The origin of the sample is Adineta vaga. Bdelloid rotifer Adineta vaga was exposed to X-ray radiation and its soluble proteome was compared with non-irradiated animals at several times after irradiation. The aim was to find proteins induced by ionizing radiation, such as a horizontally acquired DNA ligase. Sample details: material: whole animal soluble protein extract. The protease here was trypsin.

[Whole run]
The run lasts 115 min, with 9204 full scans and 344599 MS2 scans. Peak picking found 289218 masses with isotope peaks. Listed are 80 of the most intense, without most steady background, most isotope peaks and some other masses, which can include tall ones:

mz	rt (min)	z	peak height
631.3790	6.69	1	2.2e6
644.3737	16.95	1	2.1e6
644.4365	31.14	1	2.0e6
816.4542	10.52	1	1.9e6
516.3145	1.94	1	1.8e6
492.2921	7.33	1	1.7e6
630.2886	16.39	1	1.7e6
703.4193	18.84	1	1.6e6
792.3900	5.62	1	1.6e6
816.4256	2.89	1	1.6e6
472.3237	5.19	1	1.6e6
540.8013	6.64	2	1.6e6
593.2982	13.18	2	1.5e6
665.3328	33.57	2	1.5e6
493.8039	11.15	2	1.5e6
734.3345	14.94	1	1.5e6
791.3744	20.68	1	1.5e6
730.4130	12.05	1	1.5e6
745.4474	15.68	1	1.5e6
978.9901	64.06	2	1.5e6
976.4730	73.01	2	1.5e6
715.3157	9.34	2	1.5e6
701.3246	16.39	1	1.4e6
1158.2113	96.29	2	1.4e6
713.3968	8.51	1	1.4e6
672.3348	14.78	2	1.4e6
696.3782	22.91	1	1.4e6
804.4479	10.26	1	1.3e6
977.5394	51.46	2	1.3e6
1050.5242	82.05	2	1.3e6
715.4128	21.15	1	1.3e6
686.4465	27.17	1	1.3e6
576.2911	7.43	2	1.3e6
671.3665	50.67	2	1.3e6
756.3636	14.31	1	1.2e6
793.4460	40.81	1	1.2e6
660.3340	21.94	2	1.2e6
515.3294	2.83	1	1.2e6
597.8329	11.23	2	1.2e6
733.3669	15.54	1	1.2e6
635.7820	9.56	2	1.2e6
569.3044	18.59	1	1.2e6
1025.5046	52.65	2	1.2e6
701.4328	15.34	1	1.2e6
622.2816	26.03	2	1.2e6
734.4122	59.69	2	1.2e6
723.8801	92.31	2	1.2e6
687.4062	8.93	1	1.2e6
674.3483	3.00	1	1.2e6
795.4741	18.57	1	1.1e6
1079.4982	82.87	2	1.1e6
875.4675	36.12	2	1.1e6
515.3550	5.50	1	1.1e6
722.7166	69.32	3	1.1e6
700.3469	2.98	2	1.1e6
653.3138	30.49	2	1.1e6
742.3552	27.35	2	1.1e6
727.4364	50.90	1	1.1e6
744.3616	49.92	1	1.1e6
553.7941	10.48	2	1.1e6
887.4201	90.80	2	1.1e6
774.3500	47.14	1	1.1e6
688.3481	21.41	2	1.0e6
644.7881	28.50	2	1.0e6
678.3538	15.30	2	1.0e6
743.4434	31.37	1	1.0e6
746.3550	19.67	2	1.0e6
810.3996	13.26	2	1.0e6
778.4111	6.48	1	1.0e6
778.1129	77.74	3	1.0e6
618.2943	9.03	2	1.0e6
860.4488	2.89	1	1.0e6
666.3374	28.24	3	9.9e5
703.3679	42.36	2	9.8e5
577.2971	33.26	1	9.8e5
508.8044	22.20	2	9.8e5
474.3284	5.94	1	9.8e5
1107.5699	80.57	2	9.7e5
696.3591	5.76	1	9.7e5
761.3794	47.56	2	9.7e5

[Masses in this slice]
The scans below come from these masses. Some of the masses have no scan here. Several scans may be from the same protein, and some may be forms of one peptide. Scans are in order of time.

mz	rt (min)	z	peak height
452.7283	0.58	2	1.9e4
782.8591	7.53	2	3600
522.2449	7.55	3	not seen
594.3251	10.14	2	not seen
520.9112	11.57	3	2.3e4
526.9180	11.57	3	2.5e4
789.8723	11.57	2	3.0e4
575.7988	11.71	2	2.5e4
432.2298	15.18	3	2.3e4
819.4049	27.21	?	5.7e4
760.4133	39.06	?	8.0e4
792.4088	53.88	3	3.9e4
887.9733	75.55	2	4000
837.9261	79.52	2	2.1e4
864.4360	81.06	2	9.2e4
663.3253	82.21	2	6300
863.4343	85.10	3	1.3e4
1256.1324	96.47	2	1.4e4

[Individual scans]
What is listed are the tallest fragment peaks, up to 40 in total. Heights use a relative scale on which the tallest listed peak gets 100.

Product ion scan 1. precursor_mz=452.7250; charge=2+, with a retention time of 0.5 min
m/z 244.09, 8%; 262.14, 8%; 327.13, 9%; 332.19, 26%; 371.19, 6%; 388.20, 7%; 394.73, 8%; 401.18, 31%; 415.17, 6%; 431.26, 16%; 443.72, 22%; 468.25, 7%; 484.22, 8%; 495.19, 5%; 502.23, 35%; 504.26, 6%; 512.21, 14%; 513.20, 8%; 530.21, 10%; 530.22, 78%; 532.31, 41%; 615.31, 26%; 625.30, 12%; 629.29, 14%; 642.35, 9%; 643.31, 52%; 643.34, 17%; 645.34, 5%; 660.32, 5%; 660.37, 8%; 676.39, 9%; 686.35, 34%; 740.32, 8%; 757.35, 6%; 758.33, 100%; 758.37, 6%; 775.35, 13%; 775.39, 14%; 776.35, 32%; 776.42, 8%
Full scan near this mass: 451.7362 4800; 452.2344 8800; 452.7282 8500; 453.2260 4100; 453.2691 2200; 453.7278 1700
What each peak is:
262.14 → y2
388.20 → y6++
401.18 → b3
443.72 → precursor-H2O++
502.23 → a4
504.26 → y4
512.21 → b4-H2O
513.20 → b4-NH3
530.22 → b4
615.31 → a5
625.30 → b5-H2O
643.31 → b5
740.32 → b6-H2O
758.33 → b6
758.37 → y6-NH3
775.39 → y6
Top hit: ERDELDK
Assignment confidence: fairly high, 90%
Source protein: ODAD1 central coiled coil region domain-containing protein (EDS130_LOCUS19115, A0A814MSE1, Adineta ricciae)

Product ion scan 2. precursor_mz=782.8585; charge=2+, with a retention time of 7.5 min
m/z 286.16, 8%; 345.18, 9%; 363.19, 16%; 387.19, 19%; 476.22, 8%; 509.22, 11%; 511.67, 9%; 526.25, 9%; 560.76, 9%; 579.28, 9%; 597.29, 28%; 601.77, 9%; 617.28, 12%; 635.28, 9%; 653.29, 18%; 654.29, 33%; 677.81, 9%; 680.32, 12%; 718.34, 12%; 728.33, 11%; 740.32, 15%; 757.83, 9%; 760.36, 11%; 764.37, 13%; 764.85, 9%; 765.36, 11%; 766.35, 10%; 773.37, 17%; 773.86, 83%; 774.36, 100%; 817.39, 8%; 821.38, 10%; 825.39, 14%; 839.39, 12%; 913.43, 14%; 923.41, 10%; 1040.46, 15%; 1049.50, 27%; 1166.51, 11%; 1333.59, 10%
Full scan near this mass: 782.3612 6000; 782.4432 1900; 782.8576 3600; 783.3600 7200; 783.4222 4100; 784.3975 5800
What each peak is:
345.18 → y3-H2O
363.19 → y3
387.19 → b3
509.22 → y4-NH3
526.25 → y4
579.28 → y5-H2O
597.29 → y5
601.77 → b10++
635.28 → b5-H2O
653.29 → b5
654.29 → y11++
718.34 → y12++
740.32 → b6
773.86 → precursor-H2O++
774.36 → precursor-NH3++
1049.50 → y9
Top hit: EKEEHSIDAYESK
Assignment confidence: high, 99%
Source protein: a variant or close relative of ODAD1 central coiled coil region domain-containing protein (EDS130_LOCUS19115, A0A814MSE1, Adineta ricciae)

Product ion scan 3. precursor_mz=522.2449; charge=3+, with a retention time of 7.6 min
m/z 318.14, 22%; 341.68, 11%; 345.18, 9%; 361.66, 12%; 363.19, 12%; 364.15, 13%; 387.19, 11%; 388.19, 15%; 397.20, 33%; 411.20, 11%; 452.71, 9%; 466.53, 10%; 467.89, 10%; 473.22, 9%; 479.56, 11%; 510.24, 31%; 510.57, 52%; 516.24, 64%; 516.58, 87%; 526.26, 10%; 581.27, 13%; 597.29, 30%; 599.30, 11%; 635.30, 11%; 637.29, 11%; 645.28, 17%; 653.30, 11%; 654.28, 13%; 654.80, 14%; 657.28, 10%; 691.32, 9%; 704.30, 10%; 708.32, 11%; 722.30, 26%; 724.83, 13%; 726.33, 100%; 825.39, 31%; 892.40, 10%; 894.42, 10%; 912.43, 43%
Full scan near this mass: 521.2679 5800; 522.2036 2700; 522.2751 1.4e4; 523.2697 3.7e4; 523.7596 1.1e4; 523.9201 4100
Same neutral mass as scan 2, in a different charge state and at about the same time. Shared peaks include that scan's b3, b5, y3, y5 and y11++.
What each peak is:
318.14 → b5-H2O++
345.18 → y3-H2O
361.66 → b6-H2O++
363.19 → y3
387.19 → b3
516.24 → b4
516.58 → precursor-NH3+++
581.27 → y10-NH3++
597.29 → y5
645.28 → y11-H2O++
653.30 → b5
654.28 → y11++
657.28 → b11-H2O++
722.30 → b6-H2O
825.39 → y7
894.42 → y8-H2O
912.43 → y8
Top hit: EKEEHSIDAYESK
Assignment confidence: high, 99%
Source protein: a variant or close relative of ODAD1 central coiled coil region domain-containing protein (EDS130_LOCUS19115, A0A814MSE1, Adineta ricciae)

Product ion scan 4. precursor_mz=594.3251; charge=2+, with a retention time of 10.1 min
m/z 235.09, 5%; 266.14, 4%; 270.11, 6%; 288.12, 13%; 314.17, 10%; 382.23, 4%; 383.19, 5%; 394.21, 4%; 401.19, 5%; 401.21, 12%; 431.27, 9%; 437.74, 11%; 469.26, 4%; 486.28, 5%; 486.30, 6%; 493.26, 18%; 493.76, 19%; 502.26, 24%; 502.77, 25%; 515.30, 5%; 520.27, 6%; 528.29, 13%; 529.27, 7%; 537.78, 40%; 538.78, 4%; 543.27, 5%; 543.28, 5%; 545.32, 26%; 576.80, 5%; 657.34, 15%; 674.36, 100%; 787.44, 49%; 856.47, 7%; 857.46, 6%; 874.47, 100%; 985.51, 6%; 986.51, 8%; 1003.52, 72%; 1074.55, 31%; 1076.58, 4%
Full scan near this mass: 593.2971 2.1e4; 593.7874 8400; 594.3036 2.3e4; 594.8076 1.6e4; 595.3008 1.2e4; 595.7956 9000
What each peak is:
288.12 → int AES
314.17 → b3
383.19 → b4-H2O
401.21 → b4
431.27 → y3
437.74 → y7++
493.26 → y8-H2O++
493.76 → y8-H2O++ isotope
502.26 → y8++
502.77 → y8++ isotope
528.29 → y4-NH3
529.27 → y9-NH3++
537.78 → y9++
545.32 → y4
657.34 → y5-NH3
674.36 → y5
787.44 → y6
856.47 → y7-H2O
857.46 → y7-NH3
874.47 → y7
985.51 → y8-H2O
1003.52 → y8
1074.55 → y9
Top hit: LAESLENQKR
Assignment confidence: medium, 80%
Other possibilities: LAESIENQKR, very low, 15%
I/L variants: identical fragment masses.
Source protein: ODAD1 central coiled coil region domain-containing protein (EDS130_LOCUS19115, A0A814MSE1, Adineta ricciae)

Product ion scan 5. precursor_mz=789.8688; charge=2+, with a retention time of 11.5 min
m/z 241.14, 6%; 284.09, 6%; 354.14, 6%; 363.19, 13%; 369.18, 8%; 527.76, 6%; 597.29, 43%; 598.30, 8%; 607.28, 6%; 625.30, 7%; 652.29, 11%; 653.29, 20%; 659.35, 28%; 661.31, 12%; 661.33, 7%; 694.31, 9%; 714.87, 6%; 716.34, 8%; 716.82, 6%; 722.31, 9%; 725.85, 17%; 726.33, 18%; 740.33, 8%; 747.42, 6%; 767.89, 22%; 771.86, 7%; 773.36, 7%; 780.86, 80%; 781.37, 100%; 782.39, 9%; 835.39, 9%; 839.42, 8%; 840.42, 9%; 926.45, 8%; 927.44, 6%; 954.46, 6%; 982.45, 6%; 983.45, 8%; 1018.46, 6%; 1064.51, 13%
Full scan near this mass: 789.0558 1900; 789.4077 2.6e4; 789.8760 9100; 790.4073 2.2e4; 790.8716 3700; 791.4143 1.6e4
What each peak is:
363.19 → y3
369.18 → b3-H2O
597.29 → y5
652.29 → y11-H2O++
653.29 → b5
661.31 → y11++
716.34 → y12-H2O++
716.82 → b12++
722.31 → b6-H2O
726.33 → y6
740.33 → b6
780.86 → precursor-H2O++
781.37 → precursor-NH3++
835.39 → b7-H2O
839.42 → y7
840.42 → y7 isotope
926.45 → y8
982.45 → b8
Top hit: EKEEHSIEAYESK
Assignment confidence: high, 99%
Source protein: a variant or close relative of ODAD1 central coiled coil region domain-containing protein (EDS130_LOCUS19115, A0A814MSE1, Adineta ricciae)

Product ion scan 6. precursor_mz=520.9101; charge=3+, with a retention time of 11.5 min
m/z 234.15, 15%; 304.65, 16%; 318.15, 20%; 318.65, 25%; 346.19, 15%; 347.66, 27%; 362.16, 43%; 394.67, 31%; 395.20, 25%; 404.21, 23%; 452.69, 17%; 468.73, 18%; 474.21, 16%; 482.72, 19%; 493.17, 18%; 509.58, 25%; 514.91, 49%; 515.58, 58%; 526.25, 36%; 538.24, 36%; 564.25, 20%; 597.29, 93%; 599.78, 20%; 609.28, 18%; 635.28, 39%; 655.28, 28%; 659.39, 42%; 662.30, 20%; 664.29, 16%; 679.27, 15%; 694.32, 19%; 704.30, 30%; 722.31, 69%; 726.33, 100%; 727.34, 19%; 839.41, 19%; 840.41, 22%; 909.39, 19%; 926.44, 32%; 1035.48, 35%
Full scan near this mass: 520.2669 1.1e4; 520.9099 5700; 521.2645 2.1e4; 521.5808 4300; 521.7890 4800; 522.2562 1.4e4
Relative to scan 5, this peptide measures about 18.01 Da lighter. Shared peaks include that scan's y5, y6, y7 and y8. Shifted by that mass: scan 5's b5 to 635.28, b6 to 722.31.
What each peak is:
234.15 → y2
318.15 → b5++
474.21 → b8-NH3++
482.72 → b8++
514.91 → precursor-H2O+++
526.25 → y4
597.29 → y5
599.78 → b10++
635.28 → b5
655.28 → b11-H2O++
664.29 → b11++
694.32 → a6
704.30 → b6-H2O
722.31 → b6
726.33 → y6
839.41 → y7
926.44 → y8
1035.48 → b9
Top hit: [Glu->pyro-Glu]-EKEEHSIEAYESK
Assignment confidence: medium, 65%
Source protein: a variant or close relative of ODAD1 central coiled coil region domain-containing protein (EDS130_LOCUS19115, A0A814MSE1, Adineta ricciae), if the peptide is right

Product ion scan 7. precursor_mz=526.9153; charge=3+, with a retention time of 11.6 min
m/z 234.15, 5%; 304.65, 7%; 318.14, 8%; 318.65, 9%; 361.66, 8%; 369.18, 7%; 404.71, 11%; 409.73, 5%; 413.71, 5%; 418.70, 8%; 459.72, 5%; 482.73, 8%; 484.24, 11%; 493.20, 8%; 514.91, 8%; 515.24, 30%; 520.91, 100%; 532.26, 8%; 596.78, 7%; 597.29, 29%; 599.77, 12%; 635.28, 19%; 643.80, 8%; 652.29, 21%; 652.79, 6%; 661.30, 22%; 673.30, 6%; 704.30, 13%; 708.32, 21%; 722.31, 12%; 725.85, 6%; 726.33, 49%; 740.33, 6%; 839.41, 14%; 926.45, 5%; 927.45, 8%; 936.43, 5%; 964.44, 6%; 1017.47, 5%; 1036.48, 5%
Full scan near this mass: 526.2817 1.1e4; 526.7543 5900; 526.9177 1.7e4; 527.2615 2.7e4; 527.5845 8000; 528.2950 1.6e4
The same neutral mass as scan 5, in a different charge state and at about the same time. The peaks in common include scan 5's b6, y5, y6, y7, y8 and y11++.
What each peak is:
234.15 → y2
318.14 → b5-H2O++
361.66 → b6-H2O++
369.18 → b3-H2O
482.73 → b8-H2O++
493.20 → int EAYE
520.91 → precursor-H2O+++
532.26 → y9++
596.78 → y10++
597.29 → y5
599.77 → b10-H2O++
635.28 → b5-H2O
652.29 → y11-H2O++
652.79 → y11-NH3++
661.30 → y11++
673.30 → b11++
708.32 → y6-H2O
722.31 → b6-H2O
726.33 → y6
740.33 → b6
839.41 → y7
926.45 → y8
964.44 → b8-H2O
Top hit: EKEEHSIEAYESK
Assignment confidence: high, 99%
Source protein: a variant or close relative of ODAD1 central coiled coil region domain-containing protein (EDS130_LOCUS19115, A0A814MSE1, Adineta ricciae)

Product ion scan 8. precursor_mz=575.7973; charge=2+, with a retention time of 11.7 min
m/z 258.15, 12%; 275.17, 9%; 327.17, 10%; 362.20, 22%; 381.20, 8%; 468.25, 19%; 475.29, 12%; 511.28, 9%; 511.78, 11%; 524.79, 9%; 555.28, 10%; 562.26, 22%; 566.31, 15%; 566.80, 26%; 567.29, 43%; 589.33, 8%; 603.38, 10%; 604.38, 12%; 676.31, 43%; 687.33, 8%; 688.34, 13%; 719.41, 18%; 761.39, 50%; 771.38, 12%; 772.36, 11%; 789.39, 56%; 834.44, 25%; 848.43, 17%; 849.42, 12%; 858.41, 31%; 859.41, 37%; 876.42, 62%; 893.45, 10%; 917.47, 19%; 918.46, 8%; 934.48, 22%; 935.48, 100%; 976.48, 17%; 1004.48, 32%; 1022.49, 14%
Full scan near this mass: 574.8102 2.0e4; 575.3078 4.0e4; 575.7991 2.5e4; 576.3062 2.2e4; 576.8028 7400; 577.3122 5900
What each peak is:
258.15 → y2-NH3
275.17 → y2
362.20 → y3
475.29 → y4
511.28 → y8++
511.78 → y8++ isotope
562.26 → b4
566.80 → precursor-H2O++
567.29 → precursor-NH3++
589.33 → y5
676.31 → b5
761.39 → a6
771.38 → b6-H2O
772.36 → b6-NH3
789.39 → b6
848.43 → a7
858.41 → b7-H2O
876.42 → b7
976.48 → a8
1004.48 → b8
Top hit: ERFENLSQK
Assignment confidence: high, 99%
Source protein: ODAD1 central coiled coil region domain-containing protein (EDS130_LOCUS19115, A0A814MSE1, Adineta ricciae)

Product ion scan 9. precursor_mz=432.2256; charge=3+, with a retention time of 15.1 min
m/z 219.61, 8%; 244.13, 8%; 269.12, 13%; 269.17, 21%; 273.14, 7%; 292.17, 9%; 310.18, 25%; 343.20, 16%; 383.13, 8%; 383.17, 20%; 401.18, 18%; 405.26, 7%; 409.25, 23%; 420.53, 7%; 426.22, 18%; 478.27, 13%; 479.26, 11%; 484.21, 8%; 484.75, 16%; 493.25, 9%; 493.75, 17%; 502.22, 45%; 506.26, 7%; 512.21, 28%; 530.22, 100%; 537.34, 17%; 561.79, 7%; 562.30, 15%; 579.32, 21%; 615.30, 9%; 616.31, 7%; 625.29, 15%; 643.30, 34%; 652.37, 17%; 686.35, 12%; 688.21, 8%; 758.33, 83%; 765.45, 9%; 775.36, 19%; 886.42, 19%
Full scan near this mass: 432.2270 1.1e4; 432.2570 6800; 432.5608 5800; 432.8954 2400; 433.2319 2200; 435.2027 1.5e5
Compared with scan 1, the neutral mass is about 390.22 Da heavier. The peaks in common include scan 1's b3, b4, b5 and b6. Shifted by that mass: that scan's y2 to 652.37 (y5 here).
What each peak is:
244.13 → int DK
269.12 → b2-NH3
269.17 → y4++
292.17 → y2-H2O
310.18 → y2
343.20 → int DKV
383.17 → b3-H2O
401.18 → b3
409.25 → y3
426.22 → precursor-H2O+++
493.25 → b8++
502.22 → a4
506.26 → int DKVY
512.21 → b4-H2O
530.22 → b4
537.34 → y4
625.29 → b5-H2O
643.30 → b5
652.37 → y5
758.33 → b6
765.45 → y6
886.42 → b7
Top hit: ERDELDKVYK
Assignment confidence: high, 99%
Source protein: ODAD1 central coiled coil region domain-containing protein (EDS130_LOCUS19115, A0A814MSE1, Adineta ricciae)

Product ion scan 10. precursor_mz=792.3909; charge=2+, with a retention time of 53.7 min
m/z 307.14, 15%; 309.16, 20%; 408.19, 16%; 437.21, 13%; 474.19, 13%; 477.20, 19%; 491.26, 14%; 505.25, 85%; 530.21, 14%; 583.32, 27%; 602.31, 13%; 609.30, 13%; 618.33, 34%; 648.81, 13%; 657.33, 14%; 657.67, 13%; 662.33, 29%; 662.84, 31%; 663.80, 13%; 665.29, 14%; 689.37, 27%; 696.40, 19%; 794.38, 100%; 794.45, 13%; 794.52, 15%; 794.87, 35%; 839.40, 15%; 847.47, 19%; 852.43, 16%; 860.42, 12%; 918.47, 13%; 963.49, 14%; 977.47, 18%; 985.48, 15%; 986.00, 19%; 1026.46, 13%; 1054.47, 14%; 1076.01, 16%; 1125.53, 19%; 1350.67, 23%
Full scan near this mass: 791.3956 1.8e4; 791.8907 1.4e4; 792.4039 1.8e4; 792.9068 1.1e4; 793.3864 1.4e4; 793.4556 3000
What each peak is:
408.19 → y3
505.25 → y4
618.33 → y5
689.37 → y6
852.43 → y7
1054.47 → y9
1125.53 → y10
Top hit: GVTSLASDYALPTC[Carbamidomethyl]K via the M+1 peak
Assignment confidence: high, 99%
Source protein: DDHD domain-containing protein (XAT740_LOCUS19780, A0A814R8I2, Adineta ricciae)

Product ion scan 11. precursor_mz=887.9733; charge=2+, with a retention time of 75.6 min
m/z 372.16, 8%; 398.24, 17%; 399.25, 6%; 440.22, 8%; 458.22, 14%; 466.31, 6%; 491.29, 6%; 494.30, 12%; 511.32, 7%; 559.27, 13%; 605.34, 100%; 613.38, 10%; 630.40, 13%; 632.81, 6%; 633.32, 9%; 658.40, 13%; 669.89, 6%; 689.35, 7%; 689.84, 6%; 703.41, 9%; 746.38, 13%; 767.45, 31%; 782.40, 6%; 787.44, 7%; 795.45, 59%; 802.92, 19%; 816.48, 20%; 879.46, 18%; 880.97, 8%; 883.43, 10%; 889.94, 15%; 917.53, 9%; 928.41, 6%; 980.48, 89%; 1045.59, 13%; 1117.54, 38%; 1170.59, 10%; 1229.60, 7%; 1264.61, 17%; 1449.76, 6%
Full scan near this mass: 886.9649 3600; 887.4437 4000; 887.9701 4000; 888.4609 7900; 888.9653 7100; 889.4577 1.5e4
What each peak is:
398.24 → b4
494.30 → b5-NH3
511.32 → b5
559.27 → y9++
605.34 → y5
630.40 → a6
632.81 → y10++
633.32 → y10++ isotope
658.40 → b6
689.35 → y11++
746.38 → y12++
767.45 → a7
795.45 → b7
802.92 → y13++
879.46 → precursor-NH3++
883.43 → y7
980.48 → y8
1117.54 → y9
1170.59 → b10
1264.61 → y10
Top hit: GLLNIFHPYDPVAYR
Assignment confidence: high, 99%
Source protein: DDHD domain-containing protein (XAT740_LOCUS19780, A0A814R8I2, Adineta ricciae)

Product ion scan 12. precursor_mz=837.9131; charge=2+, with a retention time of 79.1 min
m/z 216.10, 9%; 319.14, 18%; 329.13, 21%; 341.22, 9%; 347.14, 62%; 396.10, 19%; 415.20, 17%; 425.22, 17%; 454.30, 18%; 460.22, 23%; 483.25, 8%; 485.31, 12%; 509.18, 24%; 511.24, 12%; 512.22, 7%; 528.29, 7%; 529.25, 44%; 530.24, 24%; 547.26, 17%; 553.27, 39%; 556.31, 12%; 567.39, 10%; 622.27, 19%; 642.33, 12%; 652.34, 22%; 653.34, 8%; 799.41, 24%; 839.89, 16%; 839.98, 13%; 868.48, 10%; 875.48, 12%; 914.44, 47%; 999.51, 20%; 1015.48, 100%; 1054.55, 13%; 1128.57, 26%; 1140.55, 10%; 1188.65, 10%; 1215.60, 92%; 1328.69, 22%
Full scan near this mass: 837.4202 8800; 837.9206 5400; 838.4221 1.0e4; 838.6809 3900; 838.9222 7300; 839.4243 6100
What each peak is:
216.10 → b2
319.14 → a3
329.13 → b3-H2O
347.14 → b3
425.22 → y3
460.22 → b4
529.25 → b5-H2O
547.26 → b5
553.27 → y4
642.33 → b6-H2O
652.34 → y5
799.41 → y6
914.44 → y7
1015.48 → y8
1128.57 → y9
1215.60 → y10
1328.69 → y11
Top hit: NTMISITDFVQSYR
Assignment confidence: high, 99%
Source protein: DDHD domain-containing protein (XAT740_LOCUS19780, A0A814R8I2, Adineta ricciae)

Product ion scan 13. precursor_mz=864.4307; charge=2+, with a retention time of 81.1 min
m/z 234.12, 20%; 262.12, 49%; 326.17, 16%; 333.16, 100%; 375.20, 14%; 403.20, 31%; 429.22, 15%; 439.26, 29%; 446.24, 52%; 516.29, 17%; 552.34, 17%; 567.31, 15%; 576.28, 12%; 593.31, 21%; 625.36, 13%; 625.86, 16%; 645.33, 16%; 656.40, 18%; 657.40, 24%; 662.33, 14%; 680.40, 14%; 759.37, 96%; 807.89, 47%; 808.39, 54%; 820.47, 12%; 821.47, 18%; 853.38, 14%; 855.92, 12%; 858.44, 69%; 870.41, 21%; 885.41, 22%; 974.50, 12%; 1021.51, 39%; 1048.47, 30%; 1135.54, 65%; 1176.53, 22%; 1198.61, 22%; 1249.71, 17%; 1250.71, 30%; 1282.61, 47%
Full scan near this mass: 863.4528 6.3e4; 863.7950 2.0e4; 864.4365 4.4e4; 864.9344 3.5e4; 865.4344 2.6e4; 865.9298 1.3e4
What each peak is:
234.12 → a2
262.12 → b2
333.16 → b3
375.20 → int LFN
403.20 → y3
429.22 → b4-NH3
446.24 → b4
516.29 → y4
576.28 → b5-NH3
593.31 → b5
645.33 → y5
759.37 → y6
853.38 → b7-NH3
855.92 → precursor-NH3++
858.44 → y7
870.41 → b7
1021.51 → y8
1135.54 → y9
1282.61 → y10
Top hit: NFALFNYVNELNNR
Assignment confidence: high, 99%
Source protein: ODAD1 central coiled coil region domain-containing protein (EDS130_LOCUS19115, A0A814MSE1, Adineta ricciae)

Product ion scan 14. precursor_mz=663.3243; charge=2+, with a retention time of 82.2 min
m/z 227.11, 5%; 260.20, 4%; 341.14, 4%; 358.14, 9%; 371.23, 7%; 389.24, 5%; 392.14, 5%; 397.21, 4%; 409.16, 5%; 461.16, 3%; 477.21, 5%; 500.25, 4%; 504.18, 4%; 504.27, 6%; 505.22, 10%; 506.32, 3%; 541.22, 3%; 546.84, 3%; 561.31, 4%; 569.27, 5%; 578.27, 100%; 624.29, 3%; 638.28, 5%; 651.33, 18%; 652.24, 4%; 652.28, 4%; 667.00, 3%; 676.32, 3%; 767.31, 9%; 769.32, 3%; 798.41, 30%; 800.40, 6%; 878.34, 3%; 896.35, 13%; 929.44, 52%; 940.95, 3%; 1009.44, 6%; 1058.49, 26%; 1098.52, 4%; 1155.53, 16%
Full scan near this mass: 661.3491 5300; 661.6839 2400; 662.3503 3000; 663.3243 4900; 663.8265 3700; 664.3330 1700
What each peak is:
227.11 → int PE
260.20 → y2
358.14 → int PEM
371.23 → y3-H2O
389.24 → y3
392.14 → int FDE
397.21 → b4
504.27 → y4
541.22 → int MFFD
569.27 → y9-H2O++
578.27 → y9++
651.33 → y5
767.31 → int PEMFFD
798.41 → y6
929.44 → y7
1058.49 → y8
1155.53 → y9
Top hit: GLPEMFFDEIK
Assignment confidence: high, 99%
Source protein: DDHD domain-containing protein (XAT740_LOCUS19780, A0A814R8I2, Adineta ricciae)

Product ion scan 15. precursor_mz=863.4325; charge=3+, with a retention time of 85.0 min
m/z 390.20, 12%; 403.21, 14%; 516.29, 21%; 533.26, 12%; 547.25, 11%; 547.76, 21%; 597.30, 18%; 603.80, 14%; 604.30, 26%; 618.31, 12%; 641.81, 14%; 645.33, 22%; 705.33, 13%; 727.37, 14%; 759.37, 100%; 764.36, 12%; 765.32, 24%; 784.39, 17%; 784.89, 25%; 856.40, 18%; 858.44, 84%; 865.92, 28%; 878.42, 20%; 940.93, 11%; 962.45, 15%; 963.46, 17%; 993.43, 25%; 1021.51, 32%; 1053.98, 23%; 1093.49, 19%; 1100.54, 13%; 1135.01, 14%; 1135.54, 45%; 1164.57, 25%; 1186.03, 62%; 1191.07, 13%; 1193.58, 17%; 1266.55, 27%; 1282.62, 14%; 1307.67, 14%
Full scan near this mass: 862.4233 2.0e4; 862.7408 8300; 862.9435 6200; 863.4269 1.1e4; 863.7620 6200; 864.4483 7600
Compared with scan 13, this peptide measures about 860.43 Da heavier. The peaks in common include that scan's y3, y4, y5, y6, y7, y8, y9 and y10. Moved by the same mass: that scan's b3 to 1193.58 (b10 here).
What each peak is:
390.20 → b3
403.21 → y3
516.29 → y4
597.30 → b10++
618.31 → b5
641.81 → y10++
645.33 → y5
727.37 → b12++
759.37 → y6
784.39 → b13++
858.44 → y7
865.92 → b14++
963.46 → b16-H2O++
1021.51 → y8
1135.54 → y9
1164.57 → y19++
1193.58 → b10
1282.62 → y10
Top hit: FIEVEDKNFALFNYVNELNNR
Assignment confidence: high, 99%
Source protein: ODAD1 central coiled coil region domain-containing protein (EDS130_LOCUS19115, A0A814MSE1, Adineta ricciae)
Looks chimeric with: AVSKDEFANMLISWDIDESSAEK, 3+, precursor 862.41. Ions: y7 765.32, y8 878.42, b9 962.45, y9 993.43, b10 1093.49, y11 1266.55

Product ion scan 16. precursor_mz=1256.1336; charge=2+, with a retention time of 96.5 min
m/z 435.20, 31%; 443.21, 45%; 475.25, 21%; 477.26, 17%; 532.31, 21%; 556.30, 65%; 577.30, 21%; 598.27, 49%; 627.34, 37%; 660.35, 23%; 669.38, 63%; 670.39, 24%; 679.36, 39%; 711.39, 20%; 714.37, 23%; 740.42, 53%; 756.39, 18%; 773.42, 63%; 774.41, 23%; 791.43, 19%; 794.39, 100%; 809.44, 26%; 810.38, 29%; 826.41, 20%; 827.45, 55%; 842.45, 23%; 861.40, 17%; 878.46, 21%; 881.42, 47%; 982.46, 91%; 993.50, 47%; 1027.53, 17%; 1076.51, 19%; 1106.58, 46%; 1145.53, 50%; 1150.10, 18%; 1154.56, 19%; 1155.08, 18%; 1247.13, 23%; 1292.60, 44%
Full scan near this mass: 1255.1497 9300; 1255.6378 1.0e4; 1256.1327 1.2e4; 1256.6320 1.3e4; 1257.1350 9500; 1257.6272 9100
What each peak is:
435.20 → y3
577.30 → b5
598.27 → y4
660.35 → b6-H2O
773.42 → b7-H2O
774.41 → b7-NH3
791.43 → b7
794.39 → y6
878.46 → b8
881.42 → y7
982.46 → y8
993.50 → b9
1106.58 → b10
1145.53 → y9
1247.13 → precursor-H2O++
1292.60 → y10
Top hit: TFINTTLSDILFYTSPVYC[Carbamidomethyl]QK
Assignment confidence: high, 99%
Source protein: DDHD domain-containing protein (XAT740_LOCUS19780, A0A814R8I2, Adineta ricciae)

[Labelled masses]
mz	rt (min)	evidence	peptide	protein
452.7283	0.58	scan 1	ERDELDK	ODAD1 central coiled coil region domain-containing protein (A0A814MSE1)
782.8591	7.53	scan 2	EKEEHSIDAYESK	a variant or close relative of ODAD1 central coiled coil region domain-containing protein (A0A814MSE1)
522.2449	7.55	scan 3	EKEEHSIDAYESK	a variant or close relative of ODAD1 central coiled coil region domain-containing protein (A0A814MSE1)
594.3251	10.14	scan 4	LAESLENQKR (I or L uncertain)	ODAD1 central coiled coil region domain-containing protein (A0A814MSE1)
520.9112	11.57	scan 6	[Glu->pyro-Glu]-EKEEHSIEAYESK (uncertain)	a variant or close relative of ODAD1 central coiled coil region domain-containing protein (A0A814MSE1), if the peptide is right
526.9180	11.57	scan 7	EKEEHSIEAYESK	a variant or close relative of ODAD1 central coiled coil region domain-containing protein (A0A814MSE1)
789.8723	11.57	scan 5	EKEEHSIEAYESK	a variant or close relative of ODAD1 central coiled coil region domain-containing protein (A0A814MSE1)
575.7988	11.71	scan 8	ERFENLSQK	ODAD1 central coiled coil region domain-containing protein (A0A814MSE1)
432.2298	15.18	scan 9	ERDELDKVYK	ODAD1 central coiled coil region domain-containing protein (A0A814MSE1)
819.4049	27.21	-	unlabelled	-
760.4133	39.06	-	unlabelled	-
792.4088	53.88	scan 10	GVTSLASDYALPTC[Carbamidomethyl]K via the M+1 peak	DDHD domain-containing protein (A0A814R8I2)
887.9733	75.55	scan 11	GLLNIFHPYDPVAYR	DDHD domain-containing protein (A0A814R8I2)
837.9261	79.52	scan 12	NTMISITDFVQSYR	DDHD domain-containing protein (A0A814R8I2)
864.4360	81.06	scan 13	NFALFNYVNELNNR	ODAD1 central coiled coil region domain-containing protein (A0A814MSE1)
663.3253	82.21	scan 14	GLPEMFFDEIK	DDHD domain-containing protein (A0A814R8I2)
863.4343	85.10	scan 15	FIEVEDKNFALFNYVNELNNR	ODAD1 central coiled coil region domain-containing protein (A0A814MSE1)
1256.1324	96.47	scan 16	TFINTTLSDILFYTSPVYC[Carbamidomethyl]QK	DDHD domain-containing protein (A0A814R8I2)

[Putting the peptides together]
- Scans 1, 2, 3, 4, 5, 7, 8, 9, 13 and 15: 8 peptides of ODAD1 central coiled coil region domain-containing protein (EDS130_LOCUS19115, A0A814MSE1, Adineta ricciae) or of its close relatives. Scan 6 may belong here too.
- Scans 10, 11, 12, 14 and 16: 5 peptides of DDHD domain-containing protein (XAT740_LOCUS19780, A0A814R8I2, Adineta ricciae). These scans cover residues 437-447, 541-561, 666-695 and 744-757 of its 922 residues.